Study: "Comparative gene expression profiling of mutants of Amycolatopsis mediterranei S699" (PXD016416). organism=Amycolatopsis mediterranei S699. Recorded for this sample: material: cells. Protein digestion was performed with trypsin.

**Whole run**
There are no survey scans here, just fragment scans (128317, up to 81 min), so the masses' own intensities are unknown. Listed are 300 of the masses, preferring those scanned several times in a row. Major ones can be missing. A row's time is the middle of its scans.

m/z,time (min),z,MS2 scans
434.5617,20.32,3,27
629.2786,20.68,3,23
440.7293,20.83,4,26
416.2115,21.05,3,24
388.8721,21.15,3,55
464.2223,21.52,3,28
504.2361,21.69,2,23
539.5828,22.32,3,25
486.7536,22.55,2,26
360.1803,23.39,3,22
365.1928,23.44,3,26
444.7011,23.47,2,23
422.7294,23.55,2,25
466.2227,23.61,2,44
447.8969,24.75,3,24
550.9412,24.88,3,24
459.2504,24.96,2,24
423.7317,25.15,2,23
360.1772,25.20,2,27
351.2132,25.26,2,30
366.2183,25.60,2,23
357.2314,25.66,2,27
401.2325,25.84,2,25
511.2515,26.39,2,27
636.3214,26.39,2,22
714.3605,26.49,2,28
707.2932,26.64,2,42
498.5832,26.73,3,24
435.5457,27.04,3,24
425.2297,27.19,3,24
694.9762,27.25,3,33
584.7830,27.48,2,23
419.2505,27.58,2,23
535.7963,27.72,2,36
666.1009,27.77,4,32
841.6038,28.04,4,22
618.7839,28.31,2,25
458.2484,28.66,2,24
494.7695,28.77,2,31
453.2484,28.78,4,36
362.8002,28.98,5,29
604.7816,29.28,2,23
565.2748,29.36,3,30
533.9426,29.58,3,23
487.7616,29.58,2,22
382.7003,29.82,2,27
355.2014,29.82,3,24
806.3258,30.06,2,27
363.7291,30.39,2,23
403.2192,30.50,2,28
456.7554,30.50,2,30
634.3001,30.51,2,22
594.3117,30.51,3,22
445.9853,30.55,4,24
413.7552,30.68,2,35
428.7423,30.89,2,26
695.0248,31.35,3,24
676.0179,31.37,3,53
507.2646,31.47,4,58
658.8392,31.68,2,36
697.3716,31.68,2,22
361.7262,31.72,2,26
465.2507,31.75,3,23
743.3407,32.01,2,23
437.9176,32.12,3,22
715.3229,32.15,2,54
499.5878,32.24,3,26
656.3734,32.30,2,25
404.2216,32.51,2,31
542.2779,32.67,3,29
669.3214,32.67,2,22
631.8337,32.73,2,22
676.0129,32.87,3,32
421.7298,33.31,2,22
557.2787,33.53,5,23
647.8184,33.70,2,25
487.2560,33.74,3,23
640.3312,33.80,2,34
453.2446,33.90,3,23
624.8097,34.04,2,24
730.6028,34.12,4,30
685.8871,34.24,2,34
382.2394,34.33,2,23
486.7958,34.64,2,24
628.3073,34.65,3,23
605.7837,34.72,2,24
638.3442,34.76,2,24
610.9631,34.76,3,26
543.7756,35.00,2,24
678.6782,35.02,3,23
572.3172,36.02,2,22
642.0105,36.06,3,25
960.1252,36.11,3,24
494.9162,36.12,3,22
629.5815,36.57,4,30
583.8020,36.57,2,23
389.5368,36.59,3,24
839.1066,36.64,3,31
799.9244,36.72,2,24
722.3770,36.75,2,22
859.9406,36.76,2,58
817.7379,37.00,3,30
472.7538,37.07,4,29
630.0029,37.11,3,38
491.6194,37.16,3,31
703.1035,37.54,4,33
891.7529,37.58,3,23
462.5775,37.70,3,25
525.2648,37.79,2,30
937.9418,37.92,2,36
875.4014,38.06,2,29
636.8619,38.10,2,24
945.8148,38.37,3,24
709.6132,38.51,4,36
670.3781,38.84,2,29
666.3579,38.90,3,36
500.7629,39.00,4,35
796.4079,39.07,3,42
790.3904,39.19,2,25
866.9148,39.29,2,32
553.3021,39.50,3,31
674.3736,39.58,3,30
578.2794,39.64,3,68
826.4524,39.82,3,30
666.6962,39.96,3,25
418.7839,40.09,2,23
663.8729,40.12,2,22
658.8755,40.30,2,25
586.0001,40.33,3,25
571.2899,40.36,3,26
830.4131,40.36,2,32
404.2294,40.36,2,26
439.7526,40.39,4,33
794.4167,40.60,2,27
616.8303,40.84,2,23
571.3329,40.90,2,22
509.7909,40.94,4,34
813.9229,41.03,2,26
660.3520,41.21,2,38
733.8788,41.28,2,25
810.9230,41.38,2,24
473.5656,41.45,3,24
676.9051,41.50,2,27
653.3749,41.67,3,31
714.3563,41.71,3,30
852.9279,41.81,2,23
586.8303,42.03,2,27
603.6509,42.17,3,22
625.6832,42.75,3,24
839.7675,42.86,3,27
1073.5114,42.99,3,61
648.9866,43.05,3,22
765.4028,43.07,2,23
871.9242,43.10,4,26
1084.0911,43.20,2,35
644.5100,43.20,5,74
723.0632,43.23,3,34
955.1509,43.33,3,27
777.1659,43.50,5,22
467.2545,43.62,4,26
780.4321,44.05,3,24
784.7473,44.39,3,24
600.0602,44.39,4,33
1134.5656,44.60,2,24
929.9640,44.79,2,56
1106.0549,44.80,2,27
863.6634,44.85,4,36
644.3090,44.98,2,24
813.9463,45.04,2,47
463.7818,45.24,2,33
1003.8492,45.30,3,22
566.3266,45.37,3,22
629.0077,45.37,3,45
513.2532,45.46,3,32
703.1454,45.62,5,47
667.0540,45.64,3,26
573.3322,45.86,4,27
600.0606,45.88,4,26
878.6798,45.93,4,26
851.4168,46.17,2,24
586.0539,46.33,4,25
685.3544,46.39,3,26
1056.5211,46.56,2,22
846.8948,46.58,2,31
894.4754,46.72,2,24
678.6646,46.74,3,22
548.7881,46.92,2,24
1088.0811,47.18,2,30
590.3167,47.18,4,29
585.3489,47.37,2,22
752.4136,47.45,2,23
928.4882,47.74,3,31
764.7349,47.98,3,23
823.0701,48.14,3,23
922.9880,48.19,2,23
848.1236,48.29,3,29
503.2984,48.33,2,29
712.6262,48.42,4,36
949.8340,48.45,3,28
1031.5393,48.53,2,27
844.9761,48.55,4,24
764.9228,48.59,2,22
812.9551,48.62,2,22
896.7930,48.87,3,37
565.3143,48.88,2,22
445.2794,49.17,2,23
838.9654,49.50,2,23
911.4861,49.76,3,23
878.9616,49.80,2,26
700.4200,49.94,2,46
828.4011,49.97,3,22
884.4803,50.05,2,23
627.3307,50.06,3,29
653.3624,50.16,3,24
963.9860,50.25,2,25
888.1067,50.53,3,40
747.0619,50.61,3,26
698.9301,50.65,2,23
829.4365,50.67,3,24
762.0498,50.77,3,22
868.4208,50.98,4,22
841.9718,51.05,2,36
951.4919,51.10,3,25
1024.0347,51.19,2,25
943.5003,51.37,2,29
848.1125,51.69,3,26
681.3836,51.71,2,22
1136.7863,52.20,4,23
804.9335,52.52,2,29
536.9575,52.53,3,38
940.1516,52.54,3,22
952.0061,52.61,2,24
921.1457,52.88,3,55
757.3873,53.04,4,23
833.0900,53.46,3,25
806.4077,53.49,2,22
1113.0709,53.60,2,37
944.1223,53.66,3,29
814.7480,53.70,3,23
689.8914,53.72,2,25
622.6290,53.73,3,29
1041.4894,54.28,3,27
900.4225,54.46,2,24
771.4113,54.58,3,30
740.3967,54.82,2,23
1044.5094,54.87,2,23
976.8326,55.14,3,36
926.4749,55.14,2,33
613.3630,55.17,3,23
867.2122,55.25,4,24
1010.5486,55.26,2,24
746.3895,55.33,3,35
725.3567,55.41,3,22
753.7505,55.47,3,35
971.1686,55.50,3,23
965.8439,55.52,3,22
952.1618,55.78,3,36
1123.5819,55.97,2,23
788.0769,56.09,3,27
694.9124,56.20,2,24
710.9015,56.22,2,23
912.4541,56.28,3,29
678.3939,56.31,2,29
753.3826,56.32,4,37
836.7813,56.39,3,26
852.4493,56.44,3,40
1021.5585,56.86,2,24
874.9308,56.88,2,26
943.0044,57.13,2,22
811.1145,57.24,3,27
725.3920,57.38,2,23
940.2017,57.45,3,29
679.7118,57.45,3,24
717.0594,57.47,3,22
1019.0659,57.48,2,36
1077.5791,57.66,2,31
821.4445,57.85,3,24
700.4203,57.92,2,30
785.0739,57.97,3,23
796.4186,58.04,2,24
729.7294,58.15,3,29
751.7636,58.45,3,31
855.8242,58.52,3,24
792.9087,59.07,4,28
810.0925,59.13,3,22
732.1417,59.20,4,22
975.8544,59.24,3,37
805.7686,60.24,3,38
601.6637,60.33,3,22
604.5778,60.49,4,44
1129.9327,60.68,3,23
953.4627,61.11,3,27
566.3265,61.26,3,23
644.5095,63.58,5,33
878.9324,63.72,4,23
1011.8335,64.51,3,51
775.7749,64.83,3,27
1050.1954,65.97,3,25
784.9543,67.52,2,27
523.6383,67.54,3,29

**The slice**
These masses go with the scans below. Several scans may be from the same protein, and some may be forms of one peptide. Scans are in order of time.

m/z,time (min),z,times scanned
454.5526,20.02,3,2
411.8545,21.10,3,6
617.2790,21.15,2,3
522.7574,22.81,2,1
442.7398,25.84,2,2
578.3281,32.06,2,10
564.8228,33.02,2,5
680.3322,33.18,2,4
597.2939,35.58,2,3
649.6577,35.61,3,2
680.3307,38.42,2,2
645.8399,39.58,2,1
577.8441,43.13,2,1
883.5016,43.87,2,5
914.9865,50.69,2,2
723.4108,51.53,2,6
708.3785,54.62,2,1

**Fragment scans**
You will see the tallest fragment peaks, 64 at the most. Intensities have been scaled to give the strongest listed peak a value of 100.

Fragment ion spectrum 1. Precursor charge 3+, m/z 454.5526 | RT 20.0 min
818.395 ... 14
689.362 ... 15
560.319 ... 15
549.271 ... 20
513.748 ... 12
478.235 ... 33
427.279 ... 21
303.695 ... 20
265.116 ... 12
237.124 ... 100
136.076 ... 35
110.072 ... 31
Putative IDs:
1. TYAAHEEAGERK 99%
Interpreted peaks: [(110.072, "Imm-H"), (136.076, "Imm-Y"), (237.124, "a2"), (265.116, "b2"), (478.235, "y8++"), (513.748, "y9++"), (549.271, "y10++"), (560.319, "y5"), (689.362, "y6"), (818.395, "y7")]

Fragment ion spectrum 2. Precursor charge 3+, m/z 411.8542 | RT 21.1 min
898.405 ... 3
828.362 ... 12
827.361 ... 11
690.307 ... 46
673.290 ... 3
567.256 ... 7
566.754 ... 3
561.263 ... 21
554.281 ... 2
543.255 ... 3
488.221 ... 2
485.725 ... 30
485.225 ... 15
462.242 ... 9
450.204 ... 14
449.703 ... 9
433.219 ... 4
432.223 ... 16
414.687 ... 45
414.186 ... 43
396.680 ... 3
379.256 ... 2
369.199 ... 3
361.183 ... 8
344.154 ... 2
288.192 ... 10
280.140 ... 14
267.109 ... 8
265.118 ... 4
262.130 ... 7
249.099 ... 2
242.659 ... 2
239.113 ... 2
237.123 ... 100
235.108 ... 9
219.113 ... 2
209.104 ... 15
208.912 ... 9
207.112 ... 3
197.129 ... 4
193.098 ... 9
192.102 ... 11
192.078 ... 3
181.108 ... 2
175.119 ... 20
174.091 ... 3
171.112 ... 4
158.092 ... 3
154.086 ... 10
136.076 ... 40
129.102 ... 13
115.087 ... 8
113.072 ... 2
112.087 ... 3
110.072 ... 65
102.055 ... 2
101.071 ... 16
Relative to scan 1, the neutral mass is about 128.10 Da lighter. The peaks in common include scan 1's b2. Shifted by that mass, divided by the ion's charge: scan 1's y5 to 432.223 (y4 here), y6 to 561.263 (y5 here), y7 to 690.307 (y6 here), y8++ to 414.186 (y7++ here), y9++ to 449.703 (y8++ here).
Putative IDs:
1. TYAAHEEAGER 99%
Interpreted peaks: [(102.055, "Imm-E"), (110.072, "Imm-H"), (112.087, "Imm-R-NH3"), (136.076, "Imm-Y"), (158.092, "y1-NH3"), (175.119, "y1"), (181.108, "int AH-CO"), (207.112, "int YA-CO"), (209.104, "int AH"), (235.108, "int YA"), (237.123, "a2"), (239.113, "int HE-CO"), (249.099, "int HE-H2O"), (265.118, "b2"), (267.109, "int HE"), (280.140, "int AAH"), (344.154, "y3-NH3"), (361.183, "y3"), (414.186, "y7++"), (414.687, "y7++ isotope"), (432.223, "y4"), (449.703, "y8++"), (485.225, "y9++"), (543.255, "y5-H2O"), (561.263, "y5"), (566.754, "y10++"), (673.290, "b6"), (690.307, "y6"), (827.361, "y7"), (828.362, "y7 isotope"), (898.405, "y8")]

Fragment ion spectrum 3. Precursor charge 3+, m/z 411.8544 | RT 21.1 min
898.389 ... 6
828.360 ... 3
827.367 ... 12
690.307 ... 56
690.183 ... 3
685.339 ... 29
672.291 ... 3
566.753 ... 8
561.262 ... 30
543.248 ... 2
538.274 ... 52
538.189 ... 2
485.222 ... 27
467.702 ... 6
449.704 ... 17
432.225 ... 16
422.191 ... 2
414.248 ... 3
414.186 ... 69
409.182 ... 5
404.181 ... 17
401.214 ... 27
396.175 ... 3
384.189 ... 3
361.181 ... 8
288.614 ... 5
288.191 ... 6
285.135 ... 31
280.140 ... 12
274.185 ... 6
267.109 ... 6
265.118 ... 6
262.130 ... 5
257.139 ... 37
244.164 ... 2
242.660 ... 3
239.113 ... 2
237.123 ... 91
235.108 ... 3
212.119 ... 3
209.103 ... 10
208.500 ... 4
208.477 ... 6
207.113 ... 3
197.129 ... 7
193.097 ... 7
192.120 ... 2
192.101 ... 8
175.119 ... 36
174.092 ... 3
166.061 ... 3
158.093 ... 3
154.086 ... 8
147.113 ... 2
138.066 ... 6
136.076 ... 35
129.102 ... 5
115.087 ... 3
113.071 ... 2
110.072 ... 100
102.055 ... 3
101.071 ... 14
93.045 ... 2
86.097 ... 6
The same precursor as scan 2 and at about the same time. The peaks in common include that scan's y5, y6, y7, y7++, y8, y8++, y9++ and y10++.
Putative IDs:
1. TYAAHEEAGER 99%
Interpreted peaks: [(102.055, "Imm-E"), (110.072, "Imm-H"), (136.076, "Imm-Y"), (158.093, "y1-NH3"), (175.119, "y1"), (207.113, "int YA-CO"), (209.103, "int AH"), (235.108, "int YA"), (237.123, "a2"), (239.113, "int HE-CO"), (265.118, "b2"), (267.109, "int HE"), (280.140, "int AAH"), (361.181, "y3"), (409.182, "int AAHE"), (414.186, "y7++"), (432.225, "y4"), (449.704, "y8++"), (485.222, "y9++"), (543.248, "y5-H2O"), (561.262, "y5"), (566.753, "y10++"), (672.291, "y6-H2O"), (690.307, "y6"), (827.367, "y7"), (898.389, "y8")]

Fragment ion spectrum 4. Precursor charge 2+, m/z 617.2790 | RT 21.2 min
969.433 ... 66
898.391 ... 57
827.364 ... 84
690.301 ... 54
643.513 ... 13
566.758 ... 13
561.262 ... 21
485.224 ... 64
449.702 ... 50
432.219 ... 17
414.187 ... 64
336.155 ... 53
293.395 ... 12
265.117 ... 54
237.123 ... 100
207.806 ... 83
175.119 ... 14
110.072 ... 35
Same neutral mass as scan 3, at another charge and at about the same time. Recurring here: that scan's y5, y6, y7, y7++, y8, y8++, y9++ and y10++.
Putative IDs:
1. TYAAHEEAGER 99%
Interpreted peaks: [(110.072, "Imm-H"), (175.119, "y1"), (237.123, "a2"), (265.117, "b2"), (336.155, "b3"), (414.187, "y7++"), (432.219, "y4"), (449.702, "y8++"), (485.224, "y9++"), (561.262, "y5"), (566.758, "y10++"), (690.301, "y6"), (827.364, "y7"), (898.391, "y8"), (969.433, "y9")]

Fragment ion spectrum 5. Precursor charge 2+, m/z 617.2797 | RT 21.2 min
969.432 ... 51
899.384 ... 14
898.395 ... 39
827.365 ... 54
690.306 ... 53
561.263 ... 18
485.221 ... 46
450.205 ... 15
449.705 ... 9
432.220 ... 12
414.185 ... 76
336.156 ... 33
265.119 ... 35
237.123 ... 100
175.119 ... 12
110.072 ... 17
Same precursor as scan 4 and at about the same time. The peaks in common include that scan's y5, y6, y7, y7++, y8, y8++, y9 and y9++.
Putative IDs:
1. TYAAHEEAGER 99%
Interpreted peaks: [(110.072, "Imm-H"), (175.119, "y1"), (237.123, "a2"), (265.119, "b2"), (336.156, "b3"), (414.185, "y7++"), (432.220, "y4"), (449.705, "y8++"), (485.221, "y9++"), (561.263, "y5"), (690.306, "y6"), (827.365, "y7"), (898.395, "y8"), (969.432, "y9")]

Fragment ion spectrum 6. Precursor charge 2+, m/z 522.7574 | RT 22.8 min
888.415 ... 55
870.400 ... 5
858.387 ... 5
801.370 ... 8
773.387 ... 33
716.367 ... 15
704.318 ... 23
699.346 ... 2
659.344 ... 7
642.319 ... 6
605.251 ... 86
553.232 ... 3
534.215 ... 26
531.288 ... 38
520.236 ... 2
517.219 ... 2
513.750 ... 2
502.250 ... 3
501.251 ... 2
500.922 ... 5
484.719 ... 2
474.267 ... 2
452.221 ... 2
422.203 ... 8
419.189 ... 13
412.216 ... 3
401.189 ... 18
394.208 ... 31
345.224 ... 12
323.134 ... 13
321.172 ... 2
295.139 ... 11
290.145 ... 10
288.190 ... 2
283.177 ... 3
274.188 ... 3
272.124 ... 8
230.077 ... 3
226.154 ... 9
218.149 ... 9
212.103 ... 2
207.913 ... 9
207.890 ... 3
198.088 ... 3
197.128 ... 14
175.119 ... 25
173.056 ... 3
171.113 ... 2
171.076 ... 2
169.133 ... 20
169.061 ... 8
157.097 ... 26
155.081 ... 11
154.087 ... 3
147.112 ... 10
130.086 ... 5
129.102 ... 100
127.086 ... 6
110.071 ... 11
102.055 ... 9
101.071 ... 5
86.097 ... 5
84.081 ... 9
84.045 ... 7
Putative IDs:
1. GVDGGQGEAVR 99%
Interpreted peaks: [(84.045, "Imm-E-H2O"), (101.071, "Imm-Q"), (102.055, "Imm-E"), (129.102, "a2"), (157.097, "b2"), (171.113, "int AV"), (173.056, "int DG"), (175.119, "y1"), (230.077, "int DGG"), (272.124, "b3"), (274.188, "y2"), (321.172, "y6-H2O++"), (345.224, "y3"), (474.267, "y4"), (513.750, "parent-H2O++"), (531.288, "y5"), (553.232, "b7-H2O"), (642.319, "y6-NH3"), (659.344, "y6"), (699.346, "y7-NH3"), (716.367, "y7"), (773.387, "y8"), (870.400, "b10"), (888.415, "y9")]
Probable second peptide in the scan: EGGPVADEDR, 2+, precursor 522.73. Ions: y2 290.145, y3 419.189, y4 534.215, y5 605.251, y6 704.318, y7 801.370

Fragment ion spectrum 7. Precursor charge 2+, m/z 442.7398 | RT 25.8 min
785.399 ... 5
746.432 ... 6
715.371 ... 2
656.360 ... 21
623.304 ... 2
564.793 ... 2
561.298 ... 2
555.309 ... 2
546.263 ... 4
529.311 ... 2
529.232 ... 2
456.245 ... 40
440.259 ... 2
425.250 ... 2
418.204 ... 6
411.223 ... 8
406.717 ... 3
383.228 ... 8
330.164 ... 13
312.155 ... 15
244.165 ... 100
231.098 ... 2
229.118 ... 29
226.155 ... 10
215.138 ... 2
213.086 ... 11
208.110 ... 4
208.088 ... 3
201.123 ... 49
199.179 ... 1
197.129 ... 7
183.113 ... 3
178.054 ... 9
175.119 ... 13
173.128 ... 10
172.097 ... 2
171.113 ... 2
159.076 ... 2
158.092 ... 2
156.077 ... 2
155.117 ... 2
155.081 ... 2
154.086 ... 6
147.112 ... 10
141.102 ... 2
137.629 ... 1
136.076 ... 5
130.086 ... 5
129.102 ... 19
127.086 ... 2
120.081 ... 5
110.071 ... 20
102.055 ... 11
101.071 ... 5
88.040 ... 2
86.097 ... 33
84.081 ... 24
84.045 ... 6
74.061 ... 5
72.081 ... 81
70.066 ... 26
Putative IDs:
1. VETVPDPK 99%
Interpreted peaks: [(70.066, "Imm-P"), (72.081, "Imm-V"), (74.061, "Imm-T"), (84.045, "Imm-E-H2O"), (84.081, "Imm-K-NH3"), (88.040, "Imm-D"), (102.055, "Imm-E"), (129.102, "y1-H2O"), (130.086, "y1-NH3"), (147.112, "y1"), (197.129, "int VP"), (201.123, "a2"), (213.086, "int PD"), (226.155, "y2-H2O"), (229.118, "b2"), (231.098, "int ET"), (244.165, "y2"), (312.155, "b3-H2O"), (330.164, "b3"), (411.223, "b4-H2O"), (456.245, "y4"), (555.309, "y5"), (623.304, "b6-H2O"), (656.360, "y6"), (785.399, "y7")]

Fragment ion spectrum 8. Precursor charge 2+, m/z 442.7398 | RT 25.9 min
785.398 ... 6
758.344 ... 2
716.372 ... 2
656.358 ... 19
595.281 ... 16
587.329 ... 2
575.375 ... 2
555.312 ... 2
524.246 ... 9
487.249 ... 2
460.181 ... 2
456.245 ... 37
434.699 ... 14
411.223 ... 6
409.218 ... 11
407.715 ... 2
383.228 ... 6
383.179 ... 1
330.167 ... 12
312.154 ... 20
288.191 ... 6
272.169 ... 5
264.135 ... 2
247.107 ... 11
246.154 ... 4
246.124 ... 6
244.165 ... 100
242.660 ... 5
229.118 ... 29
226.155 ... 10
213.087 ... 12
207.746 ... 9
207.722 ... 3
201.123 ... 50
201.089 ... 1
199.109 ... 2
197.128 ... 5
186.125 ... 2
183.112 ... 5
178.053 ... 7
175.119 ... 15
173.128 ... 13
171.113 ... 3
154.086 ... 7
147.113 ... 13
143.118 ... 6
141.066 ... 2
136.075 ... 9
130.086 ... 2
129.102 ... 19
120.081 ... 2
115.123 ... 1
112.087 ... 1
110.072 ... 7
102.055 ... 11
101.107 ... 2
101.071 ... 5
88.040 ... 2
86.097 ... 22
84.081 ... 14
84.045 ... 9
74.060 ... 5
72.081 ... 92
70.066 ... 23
Same precursor as scan 7 and at about the same time. Recurring here: scan 7's b2, b3, y1, y2, y4, y5, y6 and y7.
Putative IDs:
1. VETVPDPK 99%
Interpreted peaks: [(70.066, "Imm-P"), (72.081, "Imm-V"), (74.060, "Imm-T"), (84.045, "Imm-E-H2O"), (84.081, "Imm-K-NH3"), (88.040, "Imm-D"), (101.107, "Imm-K"), (102.055, "Imm-E"), (129.102, "y1-H2O"), (130.086, "y1-NH3"), (147.113, "y1"), (197.128, "int VP"), (201.123, "a2"), (213.087, "int PD"), (226.155, "y2-H2O"), (229.118, "b2"), (244.165, "y2"), (312.154, "b3-H2O"), (330.167, "b3"), (411.223, "b4-H2O"), (456.245, "y4"), (555.312, "y5"), (656.358, "y6"), (785.398, "y7")]
Probable second peptide in the scan: QYADYAR, 2+, precursor 443.70. Ions: y1 175.119, y2 246.154, y3 409.218, y4 524.246, y5 595.281, y6 758.344

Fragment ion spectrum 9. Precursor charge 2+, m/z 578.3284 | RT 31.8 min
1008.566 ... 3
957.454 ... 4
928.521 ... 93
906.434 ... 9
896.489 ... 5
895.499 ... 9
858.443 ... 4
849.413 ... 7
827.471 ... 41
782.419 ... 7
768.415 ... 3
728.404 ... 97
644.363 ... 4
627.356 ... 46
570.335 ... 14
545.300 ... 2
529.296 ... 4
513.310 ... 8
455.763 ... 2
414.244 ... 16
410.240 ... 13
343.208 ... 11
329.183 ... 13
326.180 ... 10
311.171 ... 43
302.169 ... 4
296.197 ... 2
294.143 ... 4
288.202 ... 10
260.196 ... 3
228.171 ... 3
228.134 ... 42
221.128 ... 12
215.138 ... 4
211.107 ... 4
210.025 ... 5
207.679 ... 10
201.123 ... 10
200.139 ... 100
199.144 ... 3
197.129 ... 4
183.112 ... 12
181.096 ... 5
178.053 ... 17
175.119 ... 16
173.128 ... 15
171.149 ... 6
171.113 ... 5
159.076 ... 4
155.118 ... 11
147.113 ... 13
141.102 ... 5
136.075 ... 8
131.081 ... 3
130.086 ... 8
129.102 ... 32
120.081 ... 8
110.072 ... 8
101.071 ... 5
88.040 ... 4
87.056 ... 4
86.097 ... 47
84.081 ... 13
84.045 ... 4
Putative IDs:
1. NITVTGGVAPAR 99%
Interpreted peaks: [(86.097, "Imm-L/I"), (87.056, "a1"), (131.081, "int TG-CO"), (159.076, "int TG"), (171.113, "int VA"), (173.128, "int TV-CO"), (175.119, "y1"), (183.112, "int TV-H2O"), (197.129, "int IT-H2O"), (200.139, "a2"), (201.123, "int TV"), (211.107, "b2-NH3"), (215.138, "int IT"), (228.134, "b2"), (302.169, "int TVT"), (311.171, "b3-H2O"), (326.180, "y3-NH3"), (329.183, "b3"), (343.208, "y3"), (410.240, "b4-H2O"), (414.244, "y4"), (455.763, "y10-H2O++"), (513.310, "y5"), (529.296, "b5"), (570.335, "y6"), (627.356, "y7"), (728.404, "y8"), (827.471, "y9"), (928.521, "y10")]

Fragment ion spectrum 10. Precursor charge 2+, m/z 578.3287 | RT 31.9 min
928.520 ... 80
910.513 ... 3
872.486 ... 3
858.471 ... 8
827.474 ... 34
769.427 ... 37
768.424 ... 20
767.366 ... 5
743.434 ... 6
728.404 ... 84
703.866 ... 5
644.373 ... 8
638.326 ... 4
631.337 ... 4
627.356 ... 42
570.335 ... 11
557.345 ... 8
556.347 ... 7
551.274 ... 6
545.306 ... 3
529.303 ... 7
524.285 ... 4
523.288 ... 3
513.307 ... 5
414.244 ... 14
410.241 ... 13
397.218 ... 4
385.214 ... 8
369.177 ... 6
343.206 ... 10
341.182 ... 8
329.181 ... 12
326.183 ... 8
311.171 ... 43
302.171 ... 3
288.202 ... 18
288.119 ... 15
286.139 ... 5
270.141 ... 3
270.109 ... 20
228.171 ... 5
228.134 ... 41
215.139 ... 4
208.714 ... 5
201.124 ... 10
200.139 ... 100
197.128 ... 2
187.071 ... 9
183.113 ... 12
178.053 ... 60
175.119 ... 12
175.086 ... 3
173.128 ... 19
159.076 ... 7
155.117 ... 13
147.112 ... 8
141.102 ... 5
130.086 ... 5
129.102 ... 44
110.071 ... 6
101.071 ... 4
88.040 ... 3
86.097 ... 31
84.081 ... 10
Same precursor as scan 9 and at about the same time. The peaks in common include that scan's y1, y3, y4, y6, y7, y8, y9 and y10.
Putative IDs:
1. NITVTGGVAPAR 99%
Interpreted peaks: [(86.097, "Imm-L/I"), (159.076, "int TG"), (173.128, "int TV-CO"), (175.119, "y1"), (183.113, "int TV-H2O"), (197.128, "int IT-H2O"), (200.139, "a2"), (201.124, "int TV"), (215.139, "int IT"), (228.134, "b2"), (302.171, "int TVT"), (311.171, "b3-H2O"), (326.183, "y3-NH3"), (329.181, "b3"), (343.206, "y3"), (397.218, "y4-NH3"), (410.241, "b4-H2O"), (414.244, "y4"), (529.303, "b5"), (570.335, "y6"), (627.356, "y7"), (728.404, "y8"), (827.474, "y9"), (928.520, "y10")]

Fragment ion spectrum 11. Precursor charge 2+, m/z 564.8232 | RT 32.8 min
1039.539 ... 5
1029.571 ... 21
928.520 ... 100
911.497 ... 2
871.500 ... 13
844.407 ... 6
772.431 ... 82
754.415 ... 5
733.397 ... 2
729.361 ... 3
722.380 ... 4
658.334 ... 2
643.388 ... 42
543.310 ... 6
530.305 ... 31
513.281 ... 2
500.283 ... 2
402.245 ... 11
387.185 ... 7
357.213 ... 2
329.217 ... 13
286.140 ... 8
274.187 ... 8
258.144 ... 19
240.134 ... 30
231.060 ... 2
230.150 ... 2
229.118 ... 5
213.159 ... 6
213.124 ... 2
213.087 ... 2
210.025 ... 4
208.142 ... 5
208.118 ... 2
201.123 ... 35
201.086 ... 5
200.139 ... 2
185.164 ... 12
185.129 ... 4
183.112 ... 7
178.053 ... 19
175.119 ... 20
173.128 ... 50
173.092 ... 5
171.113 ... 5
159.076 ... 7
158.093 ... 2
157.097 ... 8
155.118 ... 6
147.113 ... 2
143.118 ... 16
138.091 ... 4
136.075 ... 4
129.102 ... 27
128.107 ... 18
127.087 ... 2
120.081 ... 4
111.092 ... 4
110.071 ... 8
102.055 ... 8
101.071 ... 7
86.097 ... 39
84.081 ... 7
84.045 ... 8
Putative IDs:
1. VTGVELQQVR 99%
Interpreted peaks: [(84.045, "Imm-E-H2O"), (86.097, "Imm-L/I"), (101.071, "Imm-Q"), (102.055, "Imm-E"), (129.102, "int GV-CO"), (157.097, "int GV"), (158.093, "y1-NH3"), (159.076, "int TG"), (173.128, "a2"), (175.119, "y1"), (183.112, "b2-H2O"), (201.123, "b2"), (229.118, "int VE"), (230.150, "a3"), (240.134, "b3-H2O"), (258.144, "b3"), (274.187, "y2"), (286.140, "int GVE"), (329.217, "a4"), (357.213, "b4"), (387.185, "int TGVE"), (402.245, "y3"), (513.281, "y4-NH3"), (530.305, "y4"), (643.388, "y5"), (754.415, "y6-H2O"), (772.431, "y6"), (871.500, "y7"), (911.497, "y8-NH3"), (928.520, "y8"), (1029.571, "y9")]

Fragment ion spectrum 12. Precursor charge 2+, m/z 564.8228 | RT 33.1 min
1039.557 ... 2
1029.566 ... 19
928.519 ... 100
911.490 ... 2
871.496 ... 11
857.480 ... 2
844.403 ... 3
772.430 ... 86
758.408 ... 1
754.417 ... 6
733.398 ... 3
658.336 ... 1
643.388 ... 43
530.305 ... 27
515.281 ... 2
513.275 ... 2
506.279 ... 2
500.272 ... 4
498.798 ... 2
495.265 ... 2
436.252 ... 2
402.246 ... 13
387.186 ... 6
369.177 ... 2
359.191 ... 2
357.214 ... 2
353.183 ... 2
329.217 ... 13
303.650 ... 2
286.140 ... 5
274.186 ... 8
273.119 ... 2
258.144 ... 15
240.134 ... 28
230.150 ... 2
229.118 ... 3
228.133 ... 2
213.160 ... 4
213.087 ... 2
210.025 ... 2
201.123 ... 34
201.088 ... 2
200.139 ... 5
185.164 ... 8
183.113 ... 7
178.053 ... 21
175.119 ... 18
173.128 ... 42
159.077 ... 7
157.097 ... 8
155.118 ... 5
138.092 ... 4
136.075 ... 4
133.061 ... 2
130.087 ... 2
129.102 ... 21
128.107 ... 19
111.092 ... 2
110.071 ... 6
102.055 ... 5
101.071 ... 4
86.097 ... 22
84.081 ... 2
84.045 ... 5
The same precursor as scan 11 and at about the same time. Shared peaks include that scan's y2, y3, y4, y5, y6, y7, y8 and y9.
Putative IDs:
1. VTGVELQQVR 99%
Interpreted peaks: [(84.045, "Imm-E-H2O"), (86.097, "Imm-L/I"), (101.071, "Imm-Q"), (102.055, "Imm-E"), (129.102, "int GV-CO"), (157.097, "int GV"), (159.077, "int TG"), (173.128, "a2"), (175.119, "y1"), (183.113, "b2-H2O"), (200.139, "int QV-CO"), (201.123, "b2"), (228.133, "int QV"), (229.118, "int VE"), (230.150, "a3"), (240.134, "b3-H2O"), (258.144, "b3"), (274.186, "y2"), (286.140, "int GVE"), (329.217, "a4"), (357.214, "b4"), (387.186, "int TGVE"), (402.246, "y3"), (436.252, "y7++"), (506.279, "y9-H2O++"), (513.275, "y4-NH3"), (515.281, "y9++"), (530.305, "y4"), (643.388, "y5"), (754.417, "y6-H2O"), (772.430, "y6"), (871.496, "y7"), (911.490, "y8-NH3"), (928.519, "y8"), (1029.566, "y9")]

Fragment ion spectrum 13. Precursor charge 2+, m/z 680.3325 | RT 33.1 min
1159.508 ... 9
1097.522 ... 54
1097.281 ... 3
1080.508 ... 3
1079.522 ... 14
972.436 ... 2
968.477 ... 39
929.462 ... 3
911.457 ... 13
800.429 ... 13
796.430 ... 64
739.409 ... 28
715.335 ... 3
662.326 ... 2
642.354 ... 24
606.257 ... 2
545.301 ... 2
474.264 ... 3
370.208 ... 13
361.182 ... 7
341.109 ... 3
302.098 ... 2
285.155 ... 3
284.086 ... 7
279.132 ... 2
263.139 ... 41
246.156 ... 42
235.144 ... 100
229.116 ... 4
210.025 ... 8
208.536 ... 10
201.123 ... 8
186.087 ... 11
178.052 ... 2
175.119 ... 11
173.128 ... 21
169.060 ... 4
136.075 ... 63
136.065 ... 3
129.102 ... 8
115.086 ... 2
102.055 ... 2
Putative IDs:
1. YVEGDGPPAIDAR 99%
Interpreted peaks: [(102.055, "Imm-E"), (136.075, "Imm-Y"), (175.119, "y1"), (201.123, "int VE-CO"), (229.116, "int VE"), (235.144, "a2"), (246.156, "y2"), (263.139, "b2"), (284.086, "int EGD-H2O"), (302.098, "int EGD"), (361.182, "y3"), (370.208, "y7++"), (474.264, "y4"), (545.301, "y5"), (642.354, "y6"), (739.409, "y7"), (796.430, "y8"), (911.457, "y9"), (968.477, "y10"), (1097.522, "y11")]

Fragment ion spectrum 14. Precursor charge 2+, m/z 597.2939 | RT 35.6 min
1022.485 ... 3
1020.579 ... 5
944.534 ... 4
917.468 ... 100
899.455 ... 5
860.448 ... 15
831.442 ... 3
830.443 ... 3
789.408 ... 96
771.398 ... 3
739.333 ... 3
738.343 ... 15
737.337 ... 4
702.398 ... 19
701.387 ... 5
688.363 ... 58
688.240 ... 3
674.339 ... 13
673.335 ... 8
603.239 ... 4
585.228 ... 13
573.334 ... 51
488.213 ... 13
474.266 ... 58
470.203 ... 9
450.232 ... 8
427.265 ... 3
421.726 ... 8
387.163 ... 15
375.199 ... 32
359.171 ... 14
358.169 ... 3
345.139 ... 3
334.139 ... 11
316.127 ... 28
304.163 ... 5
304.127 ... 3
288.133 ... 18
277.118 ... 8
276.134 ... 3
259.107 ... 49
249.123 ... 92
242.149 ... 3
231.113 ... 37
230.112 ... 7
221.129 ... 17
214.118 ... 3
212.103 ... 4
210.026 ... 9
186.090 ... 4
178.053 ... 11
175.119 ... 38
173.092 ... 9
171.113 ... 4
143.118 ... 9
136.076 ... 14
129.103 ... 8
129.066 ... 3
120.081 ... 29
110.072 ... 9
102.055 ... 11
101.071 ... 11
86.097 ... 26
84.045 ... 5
Putative IDs:
1. EFGATDVVAER 99%
Interpreted peaks: [(84.045, "Imm-E-H2O"), (101.071, "int GA-CO"), (102.055, "a1"), (120.081, "Imm-F"), (129.066, "int GA"), (143.118, "int VA-CO"), (171.113, "int VA"), (173.092, "int AT"), (175.119, "y1"), (212.103, "int GAT-H2O"), (230.112, "int GAT"), (249.123, "a2"), (259.107, "b2-H2O"), (276.134, "int FGA"), (277.118, "b2"), (304.163, "y2"), (316.127, "b3-H2O"), (334.139, "b3"), (345.139, "int GATD"), (358.169, "y3-NH3"), (375.199, "y3"), (387.163, "b4-H2O"), (421.726, "y8-H2O++"), (450.232, "y9-H2O++"), (474.266, "y4"), (488.213, "b5-H2O"), (573.334, "y5"), (603.239, "b6-H2O"), (688.363, "y6"), (771.398, "y7-H2O"), (789.408, "y7"), (860.448, "y8"), (899.455, "y9-H2O"), (917.468, "y9")]

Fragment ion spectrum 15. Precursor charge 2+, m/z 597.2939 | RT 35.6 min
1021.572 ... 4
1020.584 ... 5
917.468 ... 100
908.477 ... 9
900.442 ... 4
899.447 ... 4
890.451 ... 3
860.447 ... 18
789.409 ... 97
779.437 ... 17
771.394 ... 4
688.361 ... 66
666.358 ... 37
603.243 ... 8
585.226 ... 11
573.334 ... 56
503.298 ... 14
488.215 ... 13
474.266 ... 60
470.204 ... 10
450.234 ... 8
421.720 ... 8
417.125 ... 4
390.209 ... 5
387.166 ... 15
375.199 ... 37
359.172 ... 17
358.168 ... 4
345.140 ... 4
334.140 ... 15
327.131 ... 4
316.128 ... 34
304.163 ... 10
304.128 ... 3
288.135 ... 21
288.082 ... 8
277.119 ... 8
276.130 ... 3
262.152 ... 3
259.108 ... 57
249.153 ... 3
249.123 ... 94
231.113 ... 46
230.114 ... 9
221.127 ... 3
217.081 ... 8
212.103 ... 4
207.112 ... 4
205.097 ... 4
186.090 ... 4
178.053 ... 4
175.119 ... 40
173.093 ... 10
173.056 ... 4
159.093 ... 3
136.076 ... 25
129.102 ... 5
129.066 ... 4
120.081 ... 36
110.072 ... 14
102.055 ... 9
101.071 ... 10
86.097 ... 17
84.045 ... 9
Same precursor as scan 14 and at about the same time. Shared peaks include that scan's y2, y3, y4, y5, y6, y7, y8 and y9.
Putative IDs:
1. EFGATDVVAER 99%
Interpreted peaks: [(84.045, "Imm-E-H2O"), (101.071, "int GA-CO"), (102.055, "a1"), (120.081, "Imm-F"), (129.066, "int GA"), (173.093, "int AT"), (175.119, "y1"), (205.097, "int FG"), (212.103, "int GAT-H2O"), (217.081, "int TD"), (230.114, "int GAT"), (249.123, "a2"), (259.108, "b2-H2O"), (277.119, "b2"), (304.163, "y2"), (316.128, "b3-H2O"), (334.140, "b3"), (345.140, "int GATD"), (358.168, "y3-NH3"), (375.199, "y3"), (387.166, "b4-H2O"), (421.720, "y8-H2O++"), (450.234, "y9-H2O++"), (474.266, "y4"), (488.215, "b5-H2O"), (573.334, "y5"), (603.243, "b6-H2O"), (688.361, "y6"), (771.394, "y7-H2O"), (789.409, "y7"), (860.447, "y8"), (900.442, "y9-NH3"), (917.468, "y9")]

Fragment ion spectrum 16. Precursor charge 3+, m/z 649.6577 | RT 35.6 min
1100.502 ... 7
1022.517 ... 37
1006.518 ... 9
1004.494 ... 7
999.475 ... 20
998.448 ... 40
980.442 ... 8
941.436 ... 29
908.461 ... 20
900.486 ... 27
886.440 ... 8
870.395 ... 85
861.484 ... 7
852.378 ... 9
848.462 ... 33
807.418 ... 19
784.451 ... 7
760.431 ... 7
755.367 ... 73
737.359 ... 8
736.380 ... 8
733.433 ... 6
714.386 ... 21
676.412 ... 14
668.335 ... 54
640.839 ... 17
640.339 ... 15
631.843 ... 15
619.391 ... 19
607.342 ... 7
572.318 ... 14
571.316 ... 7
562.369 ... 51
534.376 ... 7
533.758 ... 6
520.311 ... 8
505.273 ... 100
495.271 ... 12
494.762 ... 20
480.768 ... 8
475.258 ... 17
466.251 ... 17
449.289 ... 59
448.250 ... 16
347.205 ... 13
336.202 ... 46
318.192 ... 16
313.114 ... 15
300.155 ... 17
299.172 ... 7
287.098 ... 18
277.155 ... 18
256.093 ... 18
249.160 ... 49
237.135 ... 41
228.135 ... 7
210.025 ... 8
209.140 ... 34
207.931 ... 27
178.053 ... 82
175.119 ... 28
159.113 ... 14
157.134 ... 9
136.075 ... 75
Putative IDs:
1. HVVIIGGGDTGADSYGTATR 99%
Interpreted peaks: [(136.075, "Imm-Y"), (175.119, "y1"), (209.140, "a2"), (228.135, "int IGG"), (237.135, "b2"), (287.098, "int GGGD"), (318.192, "b3-H2O"), (336.202, "b3"), (347.205, "y3"), (448.250, "y4"), (449.289, "b4"), (466.251, "b10-H2O++"), (475.258, "b10++"), (494.762, "b11-H2O++"), (505.273, "y5"), (534.376, "a5"), (562.369, "b5"), (619.391, "b6"), (668.335, "y6"), (676.412, "b7"), (733.433, "b8"), (737.359, "y7-H2O"), (755.367, "y7"), (848.462, "b9"), (852.378, "y8-H2O"), (870.395, "y8"), (941.436, "y9"), (980.442, "y10-H2O"), (998.448, "y10"), (1006.518, "b11")]

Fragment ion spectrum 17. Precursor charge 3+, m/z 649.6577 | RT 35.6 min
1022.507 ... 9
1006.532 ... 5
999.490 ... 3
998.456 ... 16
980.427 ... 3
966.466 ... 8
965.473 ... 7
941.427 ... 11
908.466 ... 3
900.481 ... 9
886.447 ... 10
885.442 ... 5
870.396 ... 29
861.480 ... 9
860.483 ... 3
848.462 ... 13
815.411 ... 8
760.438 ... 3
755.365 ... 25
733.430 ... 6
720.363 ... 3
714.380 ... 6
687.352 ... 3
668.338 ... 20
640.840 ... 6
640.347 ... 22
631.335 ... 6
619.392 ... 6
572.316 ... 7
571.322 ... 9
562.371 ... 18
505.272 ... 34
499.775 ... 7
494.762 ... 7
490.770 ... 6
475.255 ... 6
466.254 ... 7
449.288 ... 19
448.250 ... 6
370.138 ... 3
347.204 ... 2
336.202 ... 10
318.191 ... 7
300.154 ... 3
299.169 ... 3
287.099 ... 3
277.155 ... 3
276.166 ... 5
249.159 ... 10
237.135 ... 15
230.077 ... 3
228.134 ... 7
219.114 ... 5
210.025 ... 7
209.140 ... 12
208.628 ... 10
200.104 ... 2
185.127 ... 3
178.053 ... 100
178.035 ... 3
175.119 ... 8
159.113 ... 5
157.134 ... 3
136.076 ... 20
The same precursor as scan 16 and at about the same time. Recurring here: that scan's y3, y4, y5, y6, y7, y8, y9 and y10.
Putative IDs:
1. HVVIIGGGDTGADSYGTATR 99%
Interpreted peaks: [(136.076, "Imm-Y"), (175.119, "y1"), (209.140, "a2"), (228.134, "int IGG"), (230.077, "int GGD"), (237.135, "b2"), (276.166, "y2"), (287.099, "int GGGD"), (318.191, "b3-H2O"), (336.202, "b3"), (347.204, "y3"), (448.250, "y4"), (449.288, "b4"), (466.254, "b10-H2O++"), (475.255, "b10++"), (494.762, "b11-H2O++"), (505.272, "y5"), (562.371, "b5"), (619.392, "b6"), (668.338, "y6"), (733.430, "b8"), (755.365, "y7"), (848.462, "b9"), (870.396, "y8"), (941.427, "y9"), (998.456, "y10"), (1006.532, "b11")]

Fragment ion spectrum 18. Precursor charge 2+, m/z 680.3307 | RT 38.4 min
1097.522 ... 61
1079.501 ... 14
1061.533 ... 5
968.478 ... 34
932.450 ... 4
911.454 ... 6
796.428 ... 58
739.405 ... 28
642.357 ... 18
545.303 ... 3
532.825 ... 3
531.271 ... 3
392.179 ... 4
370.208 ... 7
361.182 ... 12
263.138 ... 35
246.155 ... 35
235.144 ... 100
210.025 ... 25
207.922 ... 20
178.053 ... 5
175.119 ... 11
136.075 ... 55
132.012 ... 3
The same precursor as scan 13, but 5 min later. The peaks in common include that scan's y5, y6, y7, y7++, y8, y9, y10 and y11.
Putative IDs:
1. YVEGDGPPAIDAR 99%
Interpreted peaks: [(136.075, "Imm-Y"), (175.119, "y1"), (235.144, "a2"), (246.155, "y2"), (263.138, "b2"), (361.182, "y3"), (370.208, "y7++"), (392.179, "b3"), (545.303, "y5"), (642.357, "y6"), (739.405, "y7"), (796.428, "y8"), (911.454, "y9"), (968.478, "y10"), (1079.501, "y11-H2O"), (1097.522, "y11")]

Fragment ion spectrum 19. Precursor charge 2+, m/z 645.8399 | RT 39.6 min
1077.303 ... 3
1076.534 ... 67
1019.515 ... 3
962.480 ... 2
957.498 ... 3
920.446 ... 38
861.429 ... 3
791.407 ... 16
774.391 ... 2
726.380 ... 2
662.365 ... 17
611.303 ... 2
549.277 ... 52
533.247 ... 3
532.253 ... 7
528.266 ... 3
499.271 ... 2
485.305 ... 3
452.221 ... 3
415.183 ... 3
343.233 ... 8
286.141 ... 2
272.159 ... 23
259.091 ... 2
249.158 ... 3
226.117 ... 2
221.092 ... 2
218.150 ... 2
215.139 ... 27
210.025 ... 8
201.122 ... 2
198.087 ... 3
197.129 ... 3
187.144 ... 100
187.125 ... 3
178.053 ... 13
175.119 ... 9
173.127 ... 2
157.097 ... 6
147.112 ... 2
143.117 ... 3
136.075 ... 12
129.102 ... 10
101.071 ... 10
Putative IDs:
1. TIGVEEIPGGYR 99%
Interpreted peaks: [(129.102, "int GV-CO"), (136.075, "Imm-Y"), (157.097, "int GV"), (175.119, "y1"), (187.144, "a2"), (197.129, "b2-H2O"), (215.139, "b2"), (221.092, "int GY"), (259.091, "int EE"), (272.159, "b3"), (286.141, "int GVE"), (415.183, "int GVEE"), (452.221, "y4"), (532.253, "y5-NH3"), (549.277, "y5"), (611.303, "b6-H2O"), (662.365, "y6"), (791.407, "y7"), (920.446, "y8"), (1019.515, "y9"), (1076.534, "y10")]

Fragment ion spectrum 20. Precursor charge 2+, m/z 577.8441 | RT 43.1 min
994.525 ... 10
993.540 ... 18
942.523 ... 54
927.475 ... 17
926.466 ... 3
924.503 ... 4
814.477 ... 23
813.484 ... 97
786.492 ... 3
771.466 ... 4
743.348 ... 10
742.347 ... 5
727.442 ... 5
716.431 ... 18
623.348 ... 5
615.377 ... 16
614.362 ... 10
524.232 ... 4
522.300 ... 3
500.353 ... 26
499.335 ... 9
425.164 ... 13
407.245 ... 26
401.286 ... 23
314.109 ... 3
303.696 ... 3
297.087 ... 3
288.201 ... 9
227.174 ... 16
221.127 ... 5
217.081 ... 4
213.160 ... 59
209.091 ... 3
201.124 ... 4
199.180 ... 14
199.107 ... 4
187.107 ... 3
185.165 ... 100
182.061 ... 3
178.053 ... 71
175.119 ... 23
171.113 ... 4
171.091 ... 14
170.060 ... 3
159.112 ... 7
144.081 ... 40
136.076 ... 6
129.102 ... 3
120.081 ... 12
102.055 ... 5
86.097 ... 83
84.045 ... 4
Putative IDs:
1. LVEPTDVILR 99%
Interpreted peaks: [(84.045, "Imm-E-H2O"), (86.097, "Imm-L/I"), (102.055, "Imm-E"), (171.113, "int PT-CO"), (175.119, "y1"), (185.165, "a2"), (199.107, "int PT"), (199.180, "int IL-CO"), (213.160, "b2"), (217.081, "int TD"), (227.174, "int IL"), (288.201, "y2"), (401.286, "y3"), (407.245, "y7++"), (500.353, "y4"), (522.300, "b5-H2O"), (615.377, "y5"), (716.431, "y6"), (813.484, "y7"), (924.503, "y8-H2O"), (942.523, "y8")]

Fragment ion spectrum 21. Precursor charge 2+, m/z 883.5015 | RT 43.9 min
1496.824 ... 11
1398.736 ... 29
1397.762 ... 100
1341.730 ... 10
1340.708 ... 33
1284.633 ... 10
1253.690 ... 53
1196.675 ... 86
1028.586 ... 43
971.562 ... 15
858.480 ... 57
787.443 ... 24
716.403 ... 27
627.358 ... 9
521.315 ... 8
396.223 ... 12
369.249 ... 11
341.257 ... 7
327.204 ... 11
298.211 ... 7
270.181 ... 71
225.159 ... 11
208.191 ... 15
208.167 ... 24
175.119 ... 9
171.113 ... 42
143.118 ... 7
Putative IDs:
1. VAVVGSGPAGLAAAQQLTR 99%
Interpreted peaks: [(143.118, "a2"), (171.113, "b2"), (175.119, "y1"), (270.181, "b3"), (327.204, "int AVVG"), (341.257, "a4"), (369.249, "b4"), (627.358, "y13++"), (716.403, "y6"), (787.443, "y7"), (858.480, "y8"), (971.562, "y9"), (1028.586, "y10"), (1196.675, "y12"), (1253.690, "y13"), (1397.762, "y15"), (1496.824, "y16")]

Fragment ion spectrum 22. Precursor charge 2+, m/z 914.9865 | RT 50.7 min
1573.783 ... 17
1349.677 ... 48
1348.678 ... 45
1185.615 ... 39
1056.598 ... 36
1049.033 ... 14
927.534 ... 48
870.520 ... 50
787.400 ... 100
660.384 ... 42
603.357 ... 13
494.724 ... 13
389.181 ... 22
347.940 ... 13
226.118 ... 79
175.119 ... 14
Putative IDs:
1. VGVPQYEEGPIGPALFR 99%
Interpreted peaks: [(175.119, "y1"), (226.118, "int PQ"), (389.181, "int PQY"), (603.357, "y5"), (660.384, "y6"), (787.400, "y14++"), (870.520, "y8"), (927.534, "y9"), (1056.598, "y10"), (1185.615, "y11"), (1348.678, "y12"), (1349.677, "y12 isotope"), (1573.783, "y14")]

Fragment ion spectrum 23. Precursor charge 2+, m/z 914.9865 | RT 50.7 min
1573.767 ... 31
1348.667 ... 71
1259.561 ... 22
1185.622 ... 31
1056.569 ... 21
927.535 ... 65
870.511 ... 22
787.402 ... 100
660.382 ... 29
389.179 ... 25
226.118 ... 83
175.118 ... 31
The same precursor as scan 22 and at about the same time. The peaks in common include that scan's y1, y6, y8, y9, y11, y12, y14 and y14++.
Putative IDs:
1. VGVPQYEEGPIGPALFR 99%
Interpreted peaks: [(175.118, "y1"), (226.118, "int PQ"), (389.179, "int PQY"), (660.382, "y6"), (787.402, "y14++"), (870.511, "y8"), (927.535, "y9"), (1056.569, "y10"), (1185.622, "y11"), (1348.667, "y12"), (1573.767, "y14")]

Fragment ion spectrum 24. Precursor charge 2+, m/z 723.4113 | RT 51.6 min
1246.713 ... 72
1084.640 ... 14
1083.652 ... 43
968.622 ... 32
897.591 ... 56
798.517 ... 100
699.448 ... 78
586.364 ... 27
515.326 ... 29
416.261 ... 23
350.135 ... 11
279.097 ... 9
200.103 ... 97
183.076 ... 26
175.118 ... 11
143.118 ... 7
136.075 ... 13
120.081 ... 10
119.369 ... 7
Putative IDs:
1. AQYDAVVLAVGALR 99%
Interpreted peaks: [(136.075, "Imm-Y"), (175.118, "y1"), (183.076, "b2-NH3"), (200.103, "b2"), (279.097, "int YD"), (350.135, "int YDA"), (416.261, "y4"), (515.326, "y5"), (586.364, "y6"), (699.448, "y7"), (798.517, "y8"), (897.591, "y9"), (968.622, "y10"), (1083.652, "y11"), (1246.713, "y12")]

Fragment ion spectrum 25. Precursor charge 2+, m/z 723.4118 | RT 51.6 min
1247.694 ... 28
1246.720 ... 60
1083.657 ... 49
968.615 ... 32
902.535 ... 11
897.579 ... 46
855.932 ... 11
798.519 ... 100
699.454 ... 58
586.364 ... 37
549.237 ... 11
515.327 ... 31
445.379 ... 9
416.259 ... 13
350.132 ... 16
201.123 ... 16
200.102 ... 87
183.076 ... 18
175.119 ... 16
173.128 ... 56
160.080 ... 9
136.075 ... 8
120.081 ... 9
Same precursor as scan 24 and at about the same time. Recurring here: that scan's y5, y6, y7, y8, y9, y10, y11 and y12.
Putative IDs:
1. AQYDAVVLAVGALR 99%
Interpreted peaks: [(136.075, "Imm-Y"), (175.119, "y1"), (183.076, "b2-NH3"), (200.102, "b2"), (350.132, "int YDA"), (416.259, "y4"), (515.327, "y5"), (549.237, "b5"), (586.364, "y6"), (699.454, "y7"), (798.519, "y8"), (897.579, "y9"), (968.615, "y10"), (1083.657, "y11"), (1246.720, "y12")]

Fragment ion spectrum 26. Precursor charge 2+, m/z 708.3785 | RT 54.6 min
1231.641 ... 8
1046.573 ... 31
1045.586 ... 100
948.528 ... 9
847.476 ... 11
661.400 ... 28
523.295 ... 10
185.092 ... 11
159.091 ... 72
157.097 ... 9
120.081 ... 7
Putative IDs:
1. SPWPTWPYILR 99%
Interpreted peaks: [(157.097, "a2"), (159.091, "Imm-W"), (185.092, "b2"), (523.295, "y8++"), (661.400, "y5"), (847.476, "y6"), (948.528, "y7"), (1045.586, "y8"), (1231.641, "y9")]

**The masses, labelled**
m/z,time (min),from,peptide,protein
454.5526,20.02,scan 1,TYAAHEEAGERK,Glutamate synthase subunit beta (A0A9R0U7L4)
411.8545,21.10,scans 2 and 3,TYAAHEEAGER,Glutamate synthase subunit beta (A0A9R0U7L4)
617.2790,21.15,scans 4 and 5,TYAAHEEAGER,Glutamate synthase subunit beta (A0A9R0U7L4)
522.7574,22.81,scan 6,GVDGGQGEAVR,Threonine dehydrogenase and related Zn-dependent dehydrogenase (A0A9R0NRG1)
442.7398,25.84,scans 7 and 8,VETVPDPK,Threonine dehydrogenase and related Zn-dependent dehydrogenase (A0A9R0NRG1)
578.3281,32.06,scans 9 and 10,NITVTGGVAPAR,Threonine dehydrogenase and related Zn-dependent dehydrogenase (A0A9R0NRG1)
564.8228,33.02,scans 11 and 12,VTGVELQQVR,Glutamate synthase subunit beta (A0A9R0U7L4)
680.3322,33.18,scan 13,YVEGDGPPAIDAR,Glutamate synthase subunit beta (A0A9R0U7L4)
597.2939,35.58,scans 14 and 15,EFGATDVVAER,Threonine dehydrogenase and related Zn-dependent dehydrogenase (A0A9R0NRG1)
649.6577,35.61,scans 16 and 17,HVVIIGGGDTGADSYGTATR,Glutamate synthase subunit beta (A0A9R0U7L4)
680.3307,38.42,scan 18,YVEGDGPPAIDAR,Glutamate synthase subunit beta (A0A9R0U7L4)
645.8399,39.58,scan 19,TIGVEEIPGGYR,Threonine dehydrogenase and related Zn-dependent dehydrogenase (A0A9R0NRG1)
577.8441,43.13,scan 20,LVEPTDVILR,Threonine dehydrogenase and related Zn-dependent dehydrogenase (A0A9R0NRG1)
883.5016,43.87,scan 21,VAVVGSGPAGLAAAQQLTR,Glutamate synthase subunit beta (A0A9R0U7L4)
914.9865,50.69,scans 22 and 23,VGVPQYEEGPIGPALFR,Threonine dehydrogenase and related Zn-dependent dehydrogenase (A0A9R0NRG1)
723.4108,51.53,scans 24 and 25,AQYDAVVLAVGALR,Glutamate synthase subunit beta (A0A9R0U7L4)
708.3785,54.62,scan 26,SPWPTWPYILR,Glutamate synthase subunit beta (A0A9R0U7L4)

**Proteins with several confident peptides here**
- Scans 1, 2, 3, 4, 5, 11, 12, 13, 16, 17, 18, 21, 24, 25 and 26: 8 peptides of Glutamate synthase subunit beta (RAM_11745, A0A9R0U7L4). These scans cover residues 156-174, 237-250, 278-290, 293-312, 336-358 and 374-383 of its 502 residues.
- Scans 6, 7, 8, 9, 10, 14, 15, 19, 20, 22 and 23: 7 peptides of Threonine dehydrogenase and related Zn-dependent dehydrogenase (RAM_03980, A0A9R0NRG1). These scans cover residues 14-31, 113-123, 210-220, 266-282, 284-295 and 319-330 of its 344 residues.